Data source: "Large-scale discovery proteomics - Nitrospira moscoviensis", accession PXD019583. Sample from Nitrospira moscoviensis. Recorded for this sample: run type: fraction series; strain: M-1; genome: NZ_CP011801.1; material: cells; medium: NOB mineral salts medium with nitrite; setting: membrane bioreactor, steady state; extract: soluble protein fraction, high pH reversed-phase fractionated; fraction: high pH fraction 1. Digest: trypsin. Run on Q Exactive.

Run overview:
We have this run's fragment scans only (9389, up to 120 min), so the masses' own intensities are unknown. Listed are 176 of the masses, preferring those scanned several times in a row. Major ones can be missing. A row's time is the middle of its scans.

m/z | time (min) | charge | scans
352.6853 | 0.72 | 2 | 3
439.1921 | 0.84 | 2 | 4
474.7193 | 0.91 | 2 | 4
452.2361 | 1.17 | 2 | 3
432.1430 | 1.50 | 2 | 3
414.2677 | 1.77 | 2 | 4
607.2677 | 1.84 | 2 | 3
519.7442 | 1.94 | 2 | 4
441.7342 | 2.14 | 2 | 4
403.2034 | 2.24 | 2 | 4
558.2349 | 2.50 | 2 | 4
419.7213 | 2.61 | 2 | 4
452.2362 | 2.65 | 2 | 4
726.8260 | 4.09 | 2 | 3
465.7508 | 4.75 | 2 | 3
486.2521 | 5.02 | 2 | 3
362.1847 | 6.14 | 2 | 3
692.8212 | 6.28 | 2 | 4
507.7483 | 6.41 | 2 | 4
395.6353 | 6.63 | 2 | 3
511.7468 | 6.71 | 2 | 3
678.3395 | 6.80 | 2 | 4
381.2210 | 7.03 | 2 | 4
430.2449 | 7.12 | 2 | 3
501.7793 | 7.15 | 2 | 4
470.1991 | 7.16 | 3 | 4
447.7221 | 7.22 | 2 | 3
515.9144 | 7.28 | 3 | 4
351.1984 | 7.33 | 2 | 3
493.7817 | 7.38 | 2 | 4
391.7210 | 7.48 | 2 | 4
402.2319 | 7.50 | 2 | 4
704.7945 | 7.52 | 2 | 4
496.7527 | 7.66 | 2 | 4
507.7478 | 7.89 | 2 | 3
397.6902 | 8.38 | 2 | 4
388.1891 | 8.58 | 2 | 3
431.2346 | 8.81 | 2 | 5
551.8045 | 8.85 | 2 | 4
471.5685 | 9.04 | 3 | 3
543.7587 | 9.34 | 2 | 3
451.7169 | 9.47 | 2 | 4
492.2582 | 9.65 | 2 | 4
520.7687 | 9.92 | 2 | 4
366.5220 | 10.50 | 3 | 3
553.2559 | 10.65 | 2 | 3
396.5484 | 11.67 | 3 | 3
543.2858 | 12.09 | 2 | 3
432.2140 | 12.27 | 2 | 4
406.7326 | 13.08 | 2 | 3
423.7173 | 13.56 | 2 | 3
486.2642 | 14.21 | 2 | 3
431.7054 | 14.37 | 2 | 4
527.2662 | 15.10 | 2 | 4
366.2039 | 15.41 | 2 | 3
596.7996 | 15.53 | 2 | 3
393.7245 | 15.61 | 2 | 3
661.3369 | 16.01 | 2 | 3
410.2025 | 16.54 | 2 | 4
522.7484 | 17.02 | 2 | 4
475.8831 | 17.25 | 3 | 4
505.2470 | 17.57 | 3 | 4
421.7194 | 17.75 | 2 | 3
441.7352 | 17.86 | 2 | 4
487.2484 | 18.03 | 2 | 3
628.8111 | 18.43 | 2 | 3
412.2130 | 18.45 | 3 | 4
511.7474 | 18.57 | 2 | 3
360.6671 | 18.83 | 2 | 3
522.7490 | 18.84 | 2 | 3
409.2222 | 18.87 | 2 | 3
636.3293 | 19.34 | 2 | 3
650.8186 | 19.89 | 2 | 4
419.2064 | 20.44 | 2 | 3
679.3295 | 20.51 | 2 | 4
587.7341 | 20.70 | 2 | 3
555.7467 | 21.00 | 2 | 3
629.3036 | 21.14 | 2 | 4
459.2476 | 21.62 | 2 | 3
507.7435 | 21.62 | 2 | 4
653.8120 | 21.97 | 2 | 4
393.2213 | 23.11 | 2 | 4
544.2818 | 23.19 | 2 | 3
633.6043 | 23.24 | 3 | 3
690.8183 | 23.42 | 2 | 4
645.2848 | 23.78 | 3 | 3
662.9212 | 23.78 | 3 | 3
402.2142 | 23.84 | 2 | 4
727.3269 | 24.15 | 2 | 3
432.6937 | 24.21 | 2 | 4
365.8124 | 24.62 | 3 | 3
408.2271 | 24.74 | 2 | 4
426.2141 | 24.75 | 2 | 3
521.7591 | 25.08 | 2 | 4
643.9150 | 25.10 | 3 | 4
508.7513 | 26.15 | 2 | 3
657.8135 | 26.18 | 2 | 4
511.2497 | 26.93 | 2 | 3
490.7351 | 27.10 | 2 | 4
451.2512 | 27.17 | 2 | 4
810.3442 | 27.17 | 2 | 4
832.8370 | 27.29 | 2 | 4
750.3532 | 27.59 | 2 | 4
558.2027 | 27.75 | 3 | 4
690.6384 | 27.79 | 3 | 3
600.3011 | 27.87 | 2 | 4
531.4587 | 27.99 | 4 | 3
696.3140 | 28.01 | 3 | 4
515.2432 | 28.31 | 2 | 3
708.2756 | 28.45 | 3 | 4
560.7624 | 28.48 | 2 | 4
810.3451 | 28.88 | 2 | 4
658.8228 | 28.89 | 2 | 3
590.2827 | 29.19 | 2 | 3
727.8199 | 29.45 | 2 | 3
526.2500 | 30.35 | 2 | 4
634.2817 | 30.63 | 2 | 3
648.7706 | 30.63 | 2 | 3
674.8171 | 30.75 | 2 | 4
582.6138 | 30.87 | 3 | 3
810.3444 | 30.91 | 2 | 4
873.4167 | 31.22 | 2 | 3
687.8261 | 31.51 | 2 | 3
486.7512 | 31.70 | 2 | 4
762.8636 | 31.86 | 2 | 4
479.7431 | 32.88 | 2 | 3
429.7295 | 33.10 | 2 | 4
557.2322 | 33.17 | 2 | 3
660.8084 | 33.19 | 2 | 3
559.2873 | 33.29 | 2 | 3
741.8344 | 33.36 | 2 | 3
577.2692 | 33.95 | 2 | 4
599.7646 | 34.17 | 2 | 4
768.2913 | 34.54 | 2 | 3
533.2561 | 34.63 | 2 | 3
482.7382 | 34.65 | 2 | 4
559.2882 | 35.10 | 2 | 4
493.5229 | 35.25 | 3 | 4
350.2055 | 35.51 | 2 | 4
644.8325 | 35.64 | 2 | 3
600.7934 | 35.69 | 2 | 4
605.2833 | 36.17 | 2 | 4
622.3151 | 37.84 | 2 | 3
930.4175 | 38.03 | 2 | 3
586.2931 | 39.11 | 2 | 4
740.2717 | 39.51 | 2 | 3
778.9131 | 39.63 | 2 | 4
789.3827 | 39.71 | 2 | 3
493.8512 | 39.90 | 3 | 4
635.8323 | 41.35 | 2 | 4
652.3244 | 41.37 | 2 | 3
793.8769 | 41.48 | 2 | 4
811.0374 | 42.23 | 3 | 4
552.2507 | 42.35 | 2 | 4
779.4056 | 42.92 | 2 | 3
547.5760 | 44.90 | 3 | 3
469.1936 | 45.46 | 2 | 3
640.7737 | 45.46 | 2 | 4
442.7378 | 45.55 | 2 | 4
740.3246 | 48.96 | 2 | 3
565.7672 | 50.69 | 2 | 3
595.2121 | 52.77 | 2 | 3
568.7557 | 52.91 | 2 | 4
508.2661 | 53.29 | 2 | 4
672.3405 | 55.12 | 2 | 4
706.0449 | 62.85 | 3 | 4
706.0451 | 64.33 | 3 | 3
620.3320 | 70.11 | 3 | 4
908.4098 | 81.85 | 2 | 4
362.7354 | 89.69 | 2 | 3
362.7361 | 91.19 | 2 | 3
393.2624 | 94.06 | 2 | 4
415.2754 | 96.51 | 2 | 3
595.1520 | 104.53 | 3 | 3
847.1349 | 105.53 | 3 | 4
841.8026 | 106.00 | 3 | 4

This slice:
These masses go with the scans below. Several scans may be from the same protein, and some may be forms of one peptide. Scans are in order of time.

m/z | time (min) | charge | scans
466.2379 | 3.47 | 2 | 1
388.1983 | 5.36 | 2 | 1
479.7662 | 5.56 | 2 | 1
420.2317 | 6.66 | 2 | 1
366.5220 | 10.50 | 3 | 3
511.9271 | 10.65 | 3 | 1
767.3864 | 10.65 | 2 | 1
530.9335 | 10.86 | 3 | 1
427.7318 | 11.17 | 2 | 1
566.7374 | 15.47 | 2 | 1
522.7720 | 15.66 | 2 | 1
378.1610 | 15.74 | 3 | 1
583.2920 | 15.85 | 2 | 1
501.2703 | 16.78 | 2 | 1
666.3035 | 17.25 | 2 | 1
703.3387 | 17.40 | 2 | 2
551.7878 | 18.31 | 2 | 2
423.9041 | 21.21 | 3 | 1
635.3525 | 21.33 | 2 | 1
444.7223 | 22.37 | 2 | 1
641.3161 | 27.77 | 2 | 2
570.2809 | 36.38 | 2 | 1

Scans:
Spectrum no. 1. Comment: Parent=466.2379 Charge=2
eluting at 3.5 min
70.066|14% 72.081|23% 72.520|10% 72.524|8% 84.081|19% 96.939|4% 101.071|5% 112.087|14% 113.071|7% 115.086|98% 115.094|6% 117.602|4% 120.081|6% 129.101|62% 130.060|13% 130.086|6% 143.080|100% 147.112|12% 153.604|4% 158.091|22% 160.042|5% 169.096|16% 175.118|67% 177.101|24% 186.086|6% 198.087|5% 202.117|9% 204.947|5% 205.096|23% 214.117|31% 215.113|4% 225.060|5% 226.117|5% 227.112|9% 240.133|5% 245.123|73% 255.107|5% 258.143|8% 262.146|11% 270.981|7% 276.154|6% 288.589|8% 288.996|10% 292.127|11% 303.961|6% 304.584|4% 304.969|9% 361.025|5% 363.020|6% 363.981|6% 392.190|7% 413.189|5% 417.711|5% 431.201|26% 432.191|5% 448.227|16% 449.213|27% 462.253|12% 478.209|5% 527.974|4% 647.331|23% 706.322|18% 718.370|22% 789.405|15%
What it could be: {"AAAAGQSVEK": "90%"}
Fragment matches:
72.081,imm(V)
84.081,imm(K-NH3)
101.071,imm(Q)
115.086,a2
129.101,y1-H2O
130.086,y1-NH3
143.080,b2
147.112,y1
214.117,b3
258.143,y2-H2O
276.154,y2
462.253,y4
647.331,y6
718.370,y7
789.405,y8

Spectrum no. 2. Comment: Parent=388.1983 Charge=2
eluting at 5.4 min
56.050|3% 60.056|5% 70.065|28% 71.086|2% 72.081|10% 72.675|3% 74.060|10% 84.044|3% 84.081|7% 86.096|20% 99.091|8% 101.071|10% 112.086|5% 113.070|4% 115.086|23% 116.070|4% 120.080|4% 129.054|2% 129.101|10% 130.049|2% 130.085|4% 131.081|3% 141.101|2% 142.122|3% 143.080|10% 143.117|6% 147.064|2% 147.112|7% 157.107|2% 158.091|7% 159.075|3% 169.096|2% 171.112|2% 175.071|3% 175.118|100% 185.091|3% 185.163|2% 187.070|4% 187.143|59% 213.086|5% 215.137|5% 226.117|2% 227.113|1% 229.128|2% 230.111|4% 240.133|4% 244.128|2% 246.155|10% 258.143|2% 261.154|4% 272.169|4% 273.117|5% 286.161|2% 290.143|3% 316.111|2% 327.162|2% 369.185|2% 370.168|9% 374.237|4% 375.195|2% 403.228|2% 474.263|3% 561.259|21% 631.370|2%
What it could be: {"TIGEEAR": "85%", "other": "15%"}
Fragment matches:
74.060,a1
84.044,imm(E-H2O)
86.096,imm(L/I)
112.086,imm(R-NH3)
143.117,internal IG-CO
157.107,y1-H2O
158.091,y1-NH3
159.075,internal GE-CO
171.112,internal IG
175.118,y1
187.070,internal GE
187.143,a2
215.137,b2
229.128,y2-NH3
246.155,y2
316.111,internal GEE
375.195,y3
561.259,y5

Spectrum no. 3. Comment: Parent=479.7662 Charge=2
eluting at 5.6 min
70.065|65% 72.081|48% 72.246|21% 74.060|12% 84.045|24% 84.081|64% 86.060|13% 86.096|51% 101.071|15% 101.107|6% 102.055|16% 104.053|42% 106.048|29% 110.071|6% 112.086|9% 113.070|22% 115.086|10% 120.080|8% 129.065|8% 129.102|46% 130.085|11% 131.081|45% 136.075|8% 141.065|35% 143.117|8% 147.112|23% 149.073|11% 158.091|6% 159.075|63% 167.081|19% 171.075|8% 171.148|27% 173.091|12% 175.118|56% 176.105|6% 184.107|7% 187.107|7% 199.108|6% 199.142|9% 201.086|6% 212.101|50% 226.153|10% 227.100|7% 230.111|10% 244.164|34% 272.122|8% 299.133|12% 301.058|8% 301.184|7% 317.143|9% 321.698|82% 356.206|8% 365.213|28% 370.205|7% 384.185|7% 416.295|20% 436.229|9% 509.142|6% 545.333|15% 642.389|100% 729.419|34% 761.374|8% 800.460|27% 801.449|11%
What it could be: {"GTASPELKR": "99%"}
Fragment matches:
70.065,imm(P)
74.060,imm(T)
84.045,imm(E-H2O)
84.081,imm(K-NH3)
86.096,imm(L/I)
101.107,imm(K)
102.055,imm(E)
112.086,imm(R-NH3)
131.081,a2
141.065,b2-H2O
158.091,y1-NH3
159.075,b2
173.091,internal TA
175.118,y1
199.108,internal PE-CO
212.101,b3-H2O
227.100,internal PE
230.111,b3
299.133,b4-H2O
317.143,b4
321.698,y5²⁺
356.206,y6-H2O²⁺
365.213,y6²⁺
416.295,y3
545.333,y4
642.389,y5
729.419,y6
800.460,y7

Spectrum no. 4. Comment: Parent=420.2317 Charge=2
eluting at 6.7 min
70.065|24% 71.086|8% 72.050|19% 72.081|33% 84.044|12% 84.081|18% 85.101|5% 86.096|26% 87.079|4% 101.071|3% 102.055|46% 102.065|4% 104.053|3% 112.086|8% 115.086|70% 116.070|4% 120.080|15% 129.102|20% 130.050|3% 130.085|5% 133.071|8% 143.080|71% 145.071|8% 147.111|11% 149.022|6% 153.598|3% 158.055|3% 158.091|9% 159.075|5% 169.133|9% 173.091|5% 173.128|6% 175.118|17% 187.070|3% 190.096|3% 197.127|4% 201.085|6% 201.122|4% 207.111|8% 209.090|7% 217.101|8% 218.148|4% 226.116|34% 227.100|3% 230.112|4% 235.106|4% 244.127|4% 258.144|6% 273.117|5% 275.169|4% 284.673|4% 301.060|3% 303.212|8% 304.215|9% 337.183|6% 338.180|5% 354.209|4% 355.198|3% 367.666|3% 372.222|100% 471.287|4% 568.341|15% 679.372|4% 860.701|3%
What it could be: {"AAEPVPQK": "99%"}
Fragment matches:
70.065,imm(P)
72.081,imm(V)
84.044,imm(E-H2O)
84.081,imm(K-NH3)
101.071,imm(Q)
102.055,imm(E)
115.086,a2
129.102,y1-H2O
130.085,y1-NH3
143.080,b2
147.111,y1
169.133,internal PV-CO
173.091,internal AE-CO
197.127,internal PV
201.085,internal AE
209.090,internal EP-H2O
226.116,internal PQ
227.100,internal EP
244.127,a3
258.144,y2-NH3
275.169,y2
284.673,y5²⁺
354.209,y3-H2O
355.198,y3-NH3
372.222,y3
471.287,y4
568.341,y5
679.372,y6-H2O

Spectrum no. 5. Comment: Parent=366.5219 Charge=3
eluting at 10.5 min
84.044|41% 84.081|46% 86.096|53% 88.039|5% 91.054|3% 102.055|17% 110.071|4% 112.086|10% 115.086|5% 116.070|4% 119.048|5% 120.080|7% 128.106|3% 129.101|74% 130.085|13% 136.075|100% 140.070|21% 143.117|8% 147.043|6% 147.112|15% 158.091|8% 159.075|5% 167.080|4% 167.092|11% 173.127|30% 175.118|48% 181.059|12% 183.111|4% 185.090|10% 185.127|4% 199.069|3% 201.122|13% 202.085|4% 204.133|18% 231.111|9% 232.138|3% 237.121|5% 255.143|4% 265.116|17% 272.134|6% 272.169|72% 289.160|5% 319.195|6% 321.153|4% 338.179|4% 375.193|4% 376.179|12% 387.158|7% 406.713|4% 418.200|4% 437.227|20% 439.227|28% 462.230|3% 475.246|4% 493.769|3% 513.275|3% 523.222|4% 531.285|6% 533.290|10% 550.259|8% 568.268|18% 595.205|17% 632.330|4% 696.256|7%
What it could be: {"[-17.0265]-QVLDQLENR": "99%"}
Fragment matches:
84.044,a1
86.096,imm(L/I)
88.039,imm(D)
102.055,imm(E)
112.086,imm(R-NH3)
158.091,y1-NH3
175.118,y1
183.111,a2
272.134,y2-NH3
289.160,y2
418.200,y3
493.769,y8²⁺
513.275,y4-H2O
531.285,y4

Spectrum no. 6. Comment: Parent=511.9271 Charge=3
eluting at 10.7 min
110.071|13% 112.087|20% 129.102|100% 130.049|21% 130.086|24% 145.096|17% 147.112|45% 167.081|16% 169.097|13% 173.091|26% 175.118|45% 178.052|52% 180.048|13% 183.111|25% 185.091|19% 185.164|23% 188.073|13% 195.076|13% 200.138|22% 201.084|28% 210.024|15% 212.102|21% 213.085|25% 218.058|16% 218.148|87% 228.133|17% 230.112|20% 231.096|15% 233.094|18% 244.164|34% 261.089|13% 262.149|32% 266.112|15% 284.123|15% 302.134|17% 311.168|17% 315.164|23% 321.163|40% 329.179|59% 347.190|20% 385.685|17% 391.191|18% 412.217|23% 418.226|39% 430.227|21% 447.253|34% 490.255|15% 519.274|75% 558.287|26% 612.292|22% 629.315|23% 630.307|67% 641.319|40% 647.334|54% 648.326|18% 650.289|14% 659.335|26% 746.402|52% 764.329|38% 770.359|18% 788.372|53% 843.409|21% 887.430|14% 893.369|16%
What it could be: {"KAETQTEVQTAEAK": "99%"}
Fragment matches:
129.102,y1-H2O
130.086,y1-NH3
145.096,internal TA-CO
147.112,y1
173.091,internal TA
183.111,b2-NH3
200.138,b2
201.084,internal AE
212.102,internal TQ-H2O
213.085,internal ET-H2O
218.148,y2
228.133,internal VQ
230.112,internal TQ
231.096,internal ET
284.123,internal AET-H2O
302.134,internal AET
311.168,b3-H2O
315.164,y6-H2O²⁺
321.163,b6-H2O²⁺
329.179,b3
347.190,y3
385.685,b7-H2O²⁺
412.217,b4-H2O
418.226,y4
430.227,b4
519.274,y5
558.287,b5
629.315,y6-H2O
630.307,y6-NH3
641.319,b6-H2O
647.334,y6
659.335,b6
746.402,y7
770.359,b7-H2O
788.372,b7

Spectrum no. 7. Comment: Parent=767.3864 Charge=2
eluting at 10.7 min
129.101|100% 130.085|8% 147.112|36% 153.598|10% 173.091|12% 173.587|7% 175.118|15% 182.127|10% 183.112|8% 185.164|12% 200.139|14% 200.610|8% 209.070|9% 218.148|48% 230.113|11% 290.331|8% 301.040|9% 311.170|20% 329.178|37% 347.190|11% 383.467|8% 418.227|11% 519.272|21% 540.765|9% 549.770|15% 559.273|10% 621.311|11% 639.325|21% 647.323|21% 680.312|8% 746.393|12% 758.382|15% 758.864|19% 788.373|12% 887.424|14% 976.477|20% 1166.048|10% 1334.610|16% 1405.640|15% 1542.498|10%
Same neutral mass as scan 6, in a different charge state and at about the same time. The peaks in common include scan 6's b7, y1, y2, y3, y4, y5, y6 and y7.
What it could be: {"KAETQTEVQTAEAK": "99%"}
Fragment matches:
129.101,y1-H2O
130.085,y1-NH3
147.112,y1
173.091,internal TA
182.127,b2-H2O
183.112,b2-NH3
200.139,b2
218.148,y2
230.113,internal TQ
311.170,b3-H2O
329.178,b3
347.190,y3
418.227,y4
519.272,y5
549.770,b10-H2O²⁺
647.323,y6
746.393,y7
758.382,precursor-H2O²⁺
758.864,precursor-NH3²⁺
788.373,b7
976.477,y9

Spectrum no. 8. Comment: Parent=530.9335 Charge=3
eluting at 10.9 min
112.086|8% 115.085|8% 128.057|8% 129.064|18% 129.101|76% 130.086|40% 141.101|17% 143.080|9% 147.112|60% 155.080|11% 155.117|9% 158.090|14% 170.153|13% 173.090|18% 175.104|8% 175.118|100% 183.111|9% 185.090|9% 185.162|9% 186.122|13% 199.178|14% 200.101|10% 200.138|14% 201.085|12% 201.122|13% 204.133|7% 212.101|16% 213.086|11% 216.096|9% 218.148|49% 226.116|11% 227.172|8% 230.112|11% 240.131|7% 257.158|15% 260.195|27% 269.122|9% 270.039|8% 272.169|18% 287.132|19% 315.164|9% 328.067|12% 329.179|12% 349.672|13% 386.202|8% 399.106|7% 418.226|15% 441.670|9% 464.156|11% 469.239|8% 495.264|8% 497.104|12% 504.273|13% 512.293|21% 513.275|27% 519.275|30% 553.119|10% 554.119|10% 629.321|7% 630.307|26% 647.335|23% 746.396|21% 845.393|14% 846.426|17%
Against scan 6, the neutral mass is about 57.02 Da heavier. The peaks in common include that scan's y1, y2, y4, y5, y6 and y7. Shifted by that mass: scan 6's b2 to 257.158, b3 to 386.202, b7 to 845.393.
What it could be: {"[+57.0215]-KAETQTEVQTAEAK": "65%", "K[+57.0215]AETQTEVQTAEAK": "10%", "other": "25%"}
Fragment matches, assuming the first:
129.101,y1-H2O
130.086,y1-NH3
147.112,y1
185.090,b3-NH3²⁺
186.122,b1
200.138,y2-H2O
201.122,y2-NH3
218.148,y2
240.131,b2-NH3
257.158,b2
315.164,y6-H2O²⁺
329.179,y3-H2O
349.672,b6-H2O²⁺
386.202,b3
418.226,y4
469.239,b4-H2O
519.275,y5
629.321,y6-H2O
630.307,y6-NH3
647.335,y6
746.396,y7
845.393,b7

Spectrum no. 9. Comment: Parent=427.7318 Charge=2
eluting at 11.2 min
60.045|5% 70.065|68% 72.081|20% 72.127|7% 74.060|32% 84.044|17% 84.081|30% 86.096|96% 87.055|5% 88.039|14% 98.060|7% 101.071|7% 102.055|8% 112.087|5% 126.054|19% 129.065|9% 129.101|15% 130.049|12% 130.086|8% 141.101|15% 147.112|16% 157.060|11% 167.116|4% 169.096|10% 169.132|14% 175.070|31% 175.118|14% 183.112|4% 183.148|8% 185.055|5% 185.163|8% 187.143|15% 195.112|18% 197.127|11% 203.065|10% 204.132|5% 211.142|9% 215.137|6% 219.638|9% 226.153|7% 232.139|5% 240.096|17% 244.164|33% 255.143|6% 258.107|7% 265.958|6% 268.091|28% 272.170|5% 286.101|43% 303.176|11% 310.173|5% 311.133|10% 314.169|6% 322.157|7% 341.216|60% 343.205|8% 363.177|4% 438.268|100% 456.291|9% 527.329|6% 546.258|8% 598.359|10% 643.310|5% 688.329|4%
What it could be: {"DSTIPPPK": "99%"}
Fragment matches:
60.045,imm(S)
70.065,imm(P)
74.060,imm(T)
84.081,imm(K-NH3)
86.096,imm(L/I)
88.039,a1
129.101,y1-H2O
130.086,y1-NH3
147.112,y1
167.116,internal PP-CO
175.070,a2
183.148,internal IP-CO
185.055,b2-H2O
187.143,internal TI-CO
195.112,internal PP
197.127,internal TI-H2O
203.065,b2
211.142,internal IP
215.137,internal TI
219.638,y4²⁺
226.153,y2-H2O
244.164,y2
286.101,b3-H2O
341.216,y3
438.268,y4

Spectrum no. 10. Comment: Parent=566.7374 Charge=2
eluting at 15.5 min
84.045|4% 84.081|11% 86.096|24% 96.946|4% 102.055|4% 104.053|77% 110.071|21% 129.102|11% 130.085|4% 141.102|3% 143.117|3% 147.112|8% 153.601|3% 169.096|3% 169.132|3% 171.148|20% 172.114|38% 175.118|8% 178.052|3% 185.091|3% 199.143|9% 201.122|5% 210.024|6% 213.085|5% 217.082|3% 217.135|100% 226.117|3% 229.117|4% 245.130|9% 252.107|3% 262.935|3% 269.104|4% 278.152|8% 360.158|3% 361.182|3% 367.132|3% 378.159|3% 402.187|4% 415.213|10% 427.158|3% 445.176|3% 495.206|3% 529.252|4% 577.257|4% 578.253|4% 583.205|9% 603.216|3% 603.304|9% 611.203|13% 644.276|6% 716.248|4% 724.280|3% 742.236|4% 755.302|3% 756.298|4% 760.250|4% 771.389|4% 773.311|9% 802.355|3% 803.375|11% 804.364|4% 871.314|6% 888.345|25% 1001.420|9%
What it could be: {"MLDEDNHMK": "99%"}
Fragment matches:
84.045,imm(E-H2O)
84.081,imm(K-NH3)
86.096,imm(L/I)
102.055,imm(E)
104.053,imm(M)
110.071,imm(H)
129.102,y1-H2O
130.085,y1-NH3
147.112,y1
201.122,internal LD-CO
217.135,a2
229.117,internal LD
245.130,b2
252.107,internal NH
269.104,internal HM
278.152,y2
360.158,b3
367.132,internal DNH
378.159,y6-H2O²⁺
415.213,y3
529.252,y4
644.276,y5
755.302,y6-H2O
756.298,y6-NH3
773.311,y6
871.314,y7-NH3
888.345,y7
1001.420,y8

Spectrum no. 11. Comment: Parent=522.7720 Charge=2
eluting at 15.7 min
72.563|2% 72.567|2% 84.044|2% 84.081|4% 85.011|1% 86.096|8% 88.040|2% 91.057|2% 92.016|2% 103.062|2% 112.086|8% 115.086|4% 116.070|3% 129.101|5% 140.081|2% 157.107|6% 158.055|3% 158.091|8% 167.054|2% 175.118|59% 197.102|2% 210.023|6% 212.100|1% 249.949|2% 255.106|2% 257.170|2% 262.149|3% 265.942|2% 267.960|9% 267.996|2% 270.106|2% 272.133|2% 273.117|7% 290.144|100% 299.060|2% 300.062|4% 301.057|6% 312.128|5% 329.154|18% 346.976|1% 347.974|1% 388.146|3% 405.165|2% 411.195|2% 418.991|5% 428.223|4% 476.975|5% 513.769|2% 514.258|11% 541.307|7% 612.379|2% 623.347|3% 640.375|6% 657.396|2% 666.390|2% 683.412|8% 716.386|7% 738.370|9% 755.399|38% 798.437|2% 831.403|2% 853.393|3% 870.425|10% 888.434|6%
What it could be: {"RGDVLVDDR": "99%"}
Fragment matches:
86.096,imm(L/I)
88.040,imm(D)
112.086,imm(R-NH3)
157.107,y1-H2O
158.091,y1-NH3
175.118,y1
197.102,b2-NH3
262.149,b5-H2O²⁺
272.133,y2-H2O
273.117,y2-NH3
290.144,y2
312.128,b3-NH3
329.154,b3
388.146,y3-NH3
405.165,y3
411.195,b4-NH3
428.223,b4
513.769,precursor-H2O²⁺
514.258,precursor-NH3²⁺
541.307,b5
612.379,a6
623.347,b6-NH3
640.375,b6
716.386,y6
738.370,b7-NH3
755.399,b7
831.403,y7
853.393,b8-NH3
870.425,b8
888.434,y8

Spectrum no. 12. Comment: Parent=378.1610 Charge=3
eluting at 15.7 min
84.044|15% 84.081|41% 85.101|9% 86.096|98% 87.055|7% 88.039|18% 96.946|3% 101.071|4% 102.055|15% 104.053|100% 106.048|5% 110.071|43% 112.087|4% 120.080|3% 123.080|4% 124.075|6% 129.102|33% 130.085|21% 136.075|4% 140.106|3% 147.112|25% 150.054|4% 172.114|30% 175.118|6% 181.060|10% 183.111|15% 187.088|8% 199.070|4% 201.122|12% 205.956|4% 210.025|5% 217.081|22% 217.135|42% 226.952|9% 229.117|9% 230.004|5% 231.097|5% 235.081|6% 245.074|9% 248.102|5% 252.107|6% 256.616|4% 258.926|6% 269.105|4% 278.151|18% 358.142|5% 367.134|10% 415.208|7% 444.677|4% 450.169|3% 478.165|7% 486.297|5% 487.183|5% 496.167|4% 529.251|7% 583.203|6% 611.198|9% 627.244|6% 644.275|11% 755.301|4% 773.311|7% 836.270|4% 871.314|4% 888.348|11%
Same neutral mass as scan 10, in a different charge state and at about the same time. Recurring here: scan 10's y1, y2, y3, y4, y5, y6 and y7.
What it could be: {"MLDEDNHMK": "99%"}
Fragment matches:
84.044,imm(E-H2O)
84.081,imm(K-NH3)
86.096,imm(L/I)
87.055,imm(N)
88.039,imm(D)
102.055,imm(E)
104.053,imm(M)
110.071,imm(H)
129.102,y1-H2O
130.085,y1-NH3
147.112,y1
201.122,internal LD-CO
217.081,internal DE-CO
217.135,a2
229.117,internal LD
245.074,internal DE
252.107,internal NH
256.616,y4-NH3²⁺
269.105,internal HM
278.151,y2
367.134,internal DNH
415.208,y3
444.677,y7²⁺
529.251,y4
627.244,y5-NH3
644.275,y5
755.301,y6-H2O
773.311,y6
871.314,y7-NH3
888.348,y7

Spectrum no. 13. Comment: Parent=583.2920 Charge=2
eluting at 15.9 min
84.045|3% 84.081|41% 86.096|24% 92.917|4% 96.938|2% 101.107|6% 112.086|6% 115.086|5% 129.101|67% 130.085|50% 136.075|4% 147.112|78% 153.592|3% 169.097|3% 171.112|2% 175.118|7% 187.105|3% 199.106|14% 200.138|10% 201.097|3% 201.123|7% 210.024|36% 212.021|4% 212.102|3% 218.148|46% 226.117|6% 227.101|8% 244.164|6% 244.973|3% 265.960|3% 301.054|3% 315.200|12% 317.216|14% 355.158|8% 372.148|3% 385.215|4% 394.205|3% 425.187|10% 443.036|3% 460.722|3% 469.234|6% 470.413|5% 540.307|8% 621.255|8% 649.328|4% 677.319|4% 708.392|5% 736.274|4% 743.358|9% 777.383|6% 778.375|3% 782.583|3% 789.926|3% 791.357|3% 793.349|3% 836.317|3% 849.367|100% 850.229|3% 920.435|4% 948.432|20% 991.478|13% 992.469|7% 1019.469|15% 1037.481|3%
What it could be: {"IDRYEGDVAK": "99%"}
Fragment matches:
84.045,imm(E-H2O)
84.081,imm(K-NH3)
86.096,imm(L/I)
101.107,imm(K)
112.086,imm(R-NH3)
129.101,y1-H2O
130.085,y1-NH3
136.075,imm(Y)
147.112,y1
171.112,internal VA
200.138,y2-H2O
201.123,a2
218.148,y2
317.216,y3
385.215,b3
425.187,b7²⁺
460.722,y8-NH3²⁺
469.234,y8²⁺
649.328,a5
677.319,b5
849.367,b7
920.435,y8-NH3
948.432,b8
991.478,a9
1019.469,b9

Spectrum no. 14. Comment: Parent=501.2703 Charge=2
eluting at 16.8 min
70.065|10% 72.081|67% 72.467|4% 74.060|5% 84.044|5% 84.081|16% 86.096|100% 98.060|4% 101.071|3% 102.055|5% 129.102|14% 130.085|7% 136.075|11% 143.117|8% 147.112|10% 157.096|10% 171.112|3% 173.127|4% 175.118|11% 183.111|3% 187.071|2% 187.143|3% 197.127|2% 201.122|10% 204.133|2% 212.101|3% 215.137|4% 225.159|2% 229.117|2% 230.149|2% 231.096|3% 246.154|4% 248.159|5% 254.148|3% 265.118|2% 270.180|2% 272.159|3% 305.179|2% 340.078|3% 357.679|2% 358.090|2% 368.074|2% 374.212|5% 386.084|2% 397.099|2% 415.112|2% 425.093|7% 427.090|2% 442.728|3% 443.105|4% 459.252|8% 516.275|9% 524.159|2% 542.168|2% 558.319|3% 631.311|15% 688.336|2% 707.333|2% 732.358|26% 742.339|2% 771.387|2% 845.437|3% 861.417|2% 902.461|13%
What it could be: {"VGLTEQQAR": "99%"}
Fragment matches:
72.081,imm(V)
74.060,imm(T)
84.044,imm(E-H2O)
86.096,imm(L/I)
101.071,imm(Q)
102.055,imm(E)
129.102,a2
143.117,internal GL-CO
157.096,b2
171.112,internal GL
175.118,y1
187.143,internal LT-CO
197.127,internal LT-H2O
215.137,internal LT
231.096,internal TE
246.154,y2
254.148,internal GLT-H2O
270.180,b3
272.159,internal GLT
357.679,y6-H2O²⁺
374.212,y3
442.728,y8-H2O²⁺
631.311,y5
732.358,y6
845.437,y7
902.461,y8

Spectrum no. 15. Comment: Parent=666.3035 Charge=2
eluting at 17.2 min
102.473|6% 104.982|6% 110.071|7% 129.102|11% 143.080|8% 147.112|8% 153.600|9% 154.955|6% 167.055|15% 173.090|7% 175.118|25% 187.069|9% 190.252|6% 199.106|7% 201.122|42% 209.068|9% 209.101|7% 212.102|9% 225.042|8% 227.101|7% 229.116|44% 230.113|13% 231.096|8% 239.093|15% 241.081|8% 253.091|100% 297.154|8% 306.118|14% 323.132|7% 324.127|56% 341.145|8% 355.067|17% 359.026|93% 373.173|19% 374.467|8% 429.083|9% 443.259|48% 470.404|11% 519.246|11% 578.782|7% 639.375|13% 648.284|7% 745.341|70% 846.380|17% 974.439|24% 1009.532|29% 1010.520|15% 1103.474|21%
What it could be: {"VEEGATPETAGDR": "99%"}
Fragment matches:
175.118,y1
201.122,a2
212.102,internal GAT-H2O
229.116,b2
230.113,internal GAT
373.173,y7²⁺
519.246,y5
648.284,y6
745.341,y7
846.380,y8
974.439,y10
1103.474,y11

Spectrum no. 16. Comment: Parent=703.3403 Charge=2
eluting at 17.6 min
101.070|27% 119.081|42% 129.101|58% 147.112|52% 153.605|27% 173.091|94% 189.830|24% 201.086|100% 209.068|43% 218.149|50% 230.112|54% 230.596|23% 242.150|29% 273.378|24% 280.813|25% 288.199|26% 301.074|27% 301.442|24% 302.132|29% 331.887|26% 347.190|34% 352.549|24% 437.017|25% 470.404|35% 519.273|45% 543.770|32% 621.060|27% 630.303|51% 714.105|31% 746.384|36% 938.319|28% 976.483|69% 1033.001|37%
Against scan 7, this peptide measures about 128.09 Da lighter. Recurring here: that scan's y1, y2, y3, y5 and y9. Shifted by that mass: that scan's b3 to 201.086 (b2 here).
What it could be: {"AETQTEVQTAEAK": "99%"}
Fragment matches:
101.070,imm(Q)
129.101,y1-H2O
147.112,y1
173.091,a2
201.086,b2
218.149,y2
230.112,internal TQ
302.132,b3
347.190,y3
519.273,y5
543.770,y10-H2O²⁺
630.303,y6-NH3
976.483,y9

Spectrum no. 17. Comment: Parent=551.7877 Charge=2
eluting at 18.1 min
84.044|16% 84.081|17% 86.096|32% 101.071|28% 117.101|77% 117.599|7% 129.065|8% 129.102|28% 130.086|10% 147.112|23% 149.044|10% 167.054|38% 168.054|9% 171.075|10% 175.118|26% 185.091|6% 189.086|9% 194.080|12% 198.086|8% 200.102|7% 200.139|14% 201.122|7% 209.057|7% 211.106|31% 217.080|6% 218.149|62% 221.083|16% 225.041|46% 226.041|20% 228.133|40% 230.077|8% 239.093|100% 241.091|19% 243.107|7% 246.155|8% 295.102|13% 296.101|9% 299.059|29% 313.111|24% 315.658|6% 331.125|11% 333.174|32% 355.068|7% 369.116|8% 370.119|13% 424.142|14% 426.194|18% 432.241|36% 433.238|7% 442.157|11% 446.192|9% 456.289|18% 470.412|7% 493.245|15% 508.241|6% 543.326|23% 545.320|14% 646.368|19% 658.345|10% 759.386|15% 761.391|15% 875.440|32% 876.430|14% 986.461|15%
What it could be: {"VQNDTIVDAK": "99%"}
Fragment matches:
84.044,imm(Q-NH3)
84.081,imm(K-NH3)
86.096,imm(L/I)
101.071,imm(Q)
129.102,y1-H2O
130.086,y1-NH3
147.112,y1
200.139,a2
201.122,y2-NH3
211.106,b2-NH3
218.149,y2
228.133,b2
313.111,internal NDT-H2O
331.125,internal NDT
333.174,y3
432.241,y4
493.245,y9-H2O²⁺
545.320,y5
646.368,y6
761.391,y7
875.440,y8
986.461,y9-NH3

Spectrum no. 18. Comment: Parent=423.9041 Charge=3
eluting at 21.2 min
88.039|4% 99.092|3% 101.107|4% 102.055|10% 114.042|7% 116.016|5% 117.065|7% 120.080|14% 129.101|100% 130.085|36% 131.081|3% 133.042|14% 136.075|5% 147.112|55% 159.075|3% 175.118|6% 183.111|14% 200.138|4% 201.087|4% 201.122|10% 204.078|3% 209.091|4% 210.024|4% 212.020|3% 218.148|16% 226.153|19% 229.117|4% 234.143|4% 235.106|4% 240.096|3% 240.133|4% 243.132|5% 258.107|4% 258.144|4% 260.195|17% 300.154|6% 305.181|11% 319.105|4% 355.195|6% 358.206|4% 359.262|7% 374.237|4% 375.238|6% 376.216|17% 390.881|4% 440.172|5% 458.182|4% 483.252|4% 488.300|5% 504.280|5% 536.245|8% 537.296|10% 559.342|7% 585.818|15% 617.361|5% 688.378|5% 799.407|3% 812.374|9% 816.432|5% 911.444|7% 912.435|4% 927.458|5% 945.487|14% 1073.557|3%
What it could be: {"VPKEQEAEVLK": "99%"}
Fragment matches:
101.107,imm(K)
102.055,imm(E)
129.101,y1-H2O
130.085,y1-NH3
147.112,y1
260.195,y2
300.154,internal AEV
355.195,internal PKE
359.262,y3
390.881,y10³⁺
458.182,internal EQEA
483.252,internal PKEQ
488.300,y4
537.296,y9²⁺
559.342,y5
585.818,y10²⁺
688.378,y6
799.407,y7-NH3
816.432,y7
911.444,b8
927.458,y8-H2O
945.487,y8
1073.557,y9

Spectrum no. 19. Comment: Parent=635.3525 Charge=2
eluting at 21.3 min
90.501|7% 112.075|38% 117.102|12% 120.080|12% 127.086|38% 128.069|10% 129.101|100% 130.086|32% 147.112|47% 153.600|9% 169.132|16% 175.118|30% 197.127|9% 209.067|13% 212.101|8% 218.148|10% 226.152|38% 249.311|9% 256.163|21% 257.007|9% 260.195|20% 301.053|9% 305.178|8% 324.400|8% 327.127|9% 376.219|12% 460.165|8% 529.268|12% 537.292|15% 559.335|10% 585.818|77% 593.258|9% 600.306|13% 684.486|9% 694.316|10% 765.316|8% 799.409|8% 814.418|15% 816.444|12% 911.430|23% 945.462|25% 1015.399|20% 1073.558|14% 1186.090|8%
Same neutral mass as scan 18, in a different charge state and at about the same time. Recurring here: that scan's y1, y2, y5, y7, y9²⁺ and y10²⁺.
What it could be: {"VPKEQEAEVLK": "99%"}
Fragment matches:
129.101,y1-H2O
130.086,y1-NH3
147.112,y1
169.132,a2
197.127,b2
260.195,y2
537.292,y9²⁺
559.335,y5
585.818,y10²⁺
799.409,y7-NH3
816.444,y7

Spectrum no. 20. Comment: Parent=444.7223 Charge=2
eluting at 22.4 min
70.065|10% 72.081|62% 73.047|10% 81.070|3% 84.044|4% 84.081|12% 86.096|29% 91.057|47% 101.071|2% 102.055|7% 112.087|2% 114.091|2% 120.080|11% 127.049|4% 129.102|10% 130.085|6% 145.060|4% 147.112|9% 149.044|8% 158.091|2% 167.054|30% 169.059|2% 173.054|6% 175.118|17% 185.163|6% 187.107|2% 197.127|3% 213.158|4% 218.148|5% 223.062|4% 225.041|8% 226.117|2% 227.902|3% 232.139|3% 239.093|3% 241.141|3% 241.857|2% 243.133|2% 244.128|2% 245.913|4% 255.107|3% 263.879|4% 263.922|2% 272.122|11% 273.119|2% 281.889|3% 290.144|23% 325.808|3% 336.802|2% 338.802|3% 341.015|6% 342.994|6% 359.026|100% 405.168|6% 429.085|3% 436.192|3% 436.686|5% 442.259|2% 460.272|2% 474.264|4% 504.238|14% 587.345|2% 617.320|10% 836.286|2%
Against scan 11, this peptide measures about 156.10 Da lighter. The peaks in common include that scan's y1, y2 and y3. Moved by the same mass: scan 11's b3 to 173.054 (b2 here), b4 to 272.122 (b3 here).
What it could be: {"GDVLVDDR": "99%"}
Fragment matches:
72.081,imm(V)
86.096,imm(L/I)
112.087,imm(R-NH3)
145.060,a2
158.091,y1-NH3
173.054,b2
175.118,y1
244.128,a3
272.122,b3
273.119,y2-NH3
290.144,y2
405.168,y3
504.238,y4
617.320,y5

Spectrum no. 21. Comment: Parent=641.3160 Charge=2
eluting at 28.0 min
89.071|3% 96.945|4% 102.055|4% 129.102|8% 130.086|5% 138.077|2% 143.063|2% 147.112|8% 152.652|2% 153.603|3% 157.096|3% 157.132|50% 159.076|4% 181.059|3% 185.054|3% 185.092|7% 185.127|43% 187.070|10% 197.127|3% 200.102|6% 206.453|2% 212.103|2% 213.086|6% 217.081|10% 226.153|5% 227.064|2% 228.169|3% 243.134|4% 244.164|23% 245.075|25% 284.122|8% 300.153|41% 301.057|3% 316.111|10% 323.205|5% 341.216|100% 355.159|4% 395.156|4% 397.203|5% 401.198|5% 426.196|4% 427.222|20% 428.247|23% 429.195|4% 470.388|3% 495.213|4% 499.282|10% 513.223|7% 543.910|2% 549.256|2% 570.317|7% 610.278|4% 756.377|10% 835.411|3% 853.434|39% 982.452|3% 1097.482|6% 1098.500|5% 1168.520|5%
What it could be: {"LADEPDAAASPPK": "99%"}
Fragment matches:
102.055,imm(E)
129.102,y1-H2O
130.086,y1-NH3
147.112,y1
157.096,internal SP-CO
157.132,a2
159.076,internal AS
185.092,internal SP
185.127,b2
187.070,internal AD
213.086,internal PD
217.081,internal DE-CO
226.153,y2-H2O
227.064,internal DE-H2O
244.164,y2
245.075,internal DE
284.122,internal PDA
300.153,b3
316.111,internal ADE
323.205,y3-H2O
341.216,y3
355.159,internal PDAA
401.198,a4
426.196,internal PDAAA
427.222,y9²⁺
428.247,y4
429.195,b4
499.282,y5
513.223,internal PDAAAS
549.256,y11²⁺
570.317,y6
756.377,y8
853.434,y9

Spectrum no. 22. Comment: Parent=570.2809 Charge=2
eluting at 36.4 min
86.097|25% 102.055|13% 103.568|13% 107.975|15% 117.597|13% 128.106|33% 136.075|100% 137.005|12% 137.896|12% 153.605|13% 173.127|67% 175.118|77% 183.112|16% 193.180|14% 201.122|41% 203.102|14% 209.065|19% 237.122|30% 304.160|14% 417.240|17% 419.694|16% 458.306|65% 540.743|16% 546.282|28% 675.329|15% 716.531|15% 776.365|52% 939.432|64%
What it could be: {"VTYTEELER": "99%"}
Fragment matches:
86.097,imm(L/I)
102.055,imm(E)
136.075,imm(Y)
173.127,a2
175.118,y1
183.112,b2-H2O
201.122,b2
304.160,y2
417.240,y3
546.282,y4
675.329,y5
776.365,y6
939.432,y7

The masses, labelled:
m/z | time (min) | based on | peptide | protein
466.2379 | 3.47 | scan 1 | AAAAGQSVEK | lpd
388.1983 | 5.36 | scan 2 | TIGEEAR | ilvD
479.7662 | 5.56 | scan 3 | GTASPELKR | pepP
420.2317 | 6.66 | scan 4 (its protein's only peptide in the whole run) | AAEPVPQK | hisS (rests on one peptide)
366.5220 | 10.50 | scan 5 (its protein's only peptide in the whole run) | [-17.0265]-QVLDQLENR | IrrE N-terminal-like domain-containing protein (A0A0K2GEG0) (rests on one peptide)
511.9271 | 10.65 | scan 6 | KAETQTEVQTAEAK | iscU
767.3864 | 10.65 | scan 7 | KAETQTEVQTAEAK | iscU
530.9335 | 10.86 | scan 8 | [+57.0215]-KAETQTEVQTAEAK (uncertain) | iscU, if the peptide is right
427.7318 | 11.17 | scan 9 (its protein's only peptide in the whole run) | DSTIPPPK | Putative Aminomethyltransferase, glycine cleavage system T protein (A0A0K2G8U3) (rests on one peptide)
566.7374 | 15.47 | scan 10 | MLDEDNHMK | secD
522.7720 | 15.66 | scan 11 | RGDVLVDDR | lpd
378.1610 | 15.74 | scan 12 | MLDEDNHMK | secD
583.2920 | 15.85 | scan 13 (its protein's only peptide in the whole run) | IDRYEGDVAK | Putative Fe-S oxidoreductase (A0A0K2GIF4) (rests on one peptide)
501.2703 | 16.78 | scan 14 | VGLTEQQAR | lpd
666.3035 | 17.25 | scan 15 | VEEGATPETAGDR | Uncharacterized protein (A0A0K2GKQ2)
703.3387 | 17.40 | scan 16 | AETQTEVQTAEAK | iscU
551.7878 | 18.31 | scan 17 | VQNDTIVDAK | iscU
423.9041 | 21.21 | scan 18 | VPKEQEAEVLK | secD
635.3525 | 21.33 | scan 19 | VPKEQEAEVLK | secD
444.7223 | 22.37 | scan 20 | GDVLVDDR | lpd
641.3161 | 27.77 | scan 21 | LADEPDAAASPPK | Uncharacterized protein (A0A0K2GKQ2)
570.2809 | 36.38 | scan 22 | VTYTEELER | groS

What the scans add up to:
- Scans 1, 11, 14 and 20: 4 peptides of Dihydrolipoyl dehydrogenase (lpd, A0A0K2GBB3). These scans cover residues 288-296, 356-364 and 367-376 of its 477 residues.
- Scans 6, 7, 16 and 17: 3 peptides of Iron-sulfur cluster assembly scaffold protein IscU (iscU, A0A0K2GID4). These scans cover residues 47-56 and 123-136 of its 136 residues. Scan 8 may belong here too.
- Scans 10, 12, 18 and 19: 2 peptides of Protein translocase subunit SecD (secD, A0A0K2GGE0). These scans cover residues 209-217 and 224-234 of its 547 residues.
- Scans 15 and 21: 2 peptides of Uncharacterized protein (NITMOv2_4834, A0A0K2GKQ2). These scans cover residues 228-240 and 713-725 of its 725 residues.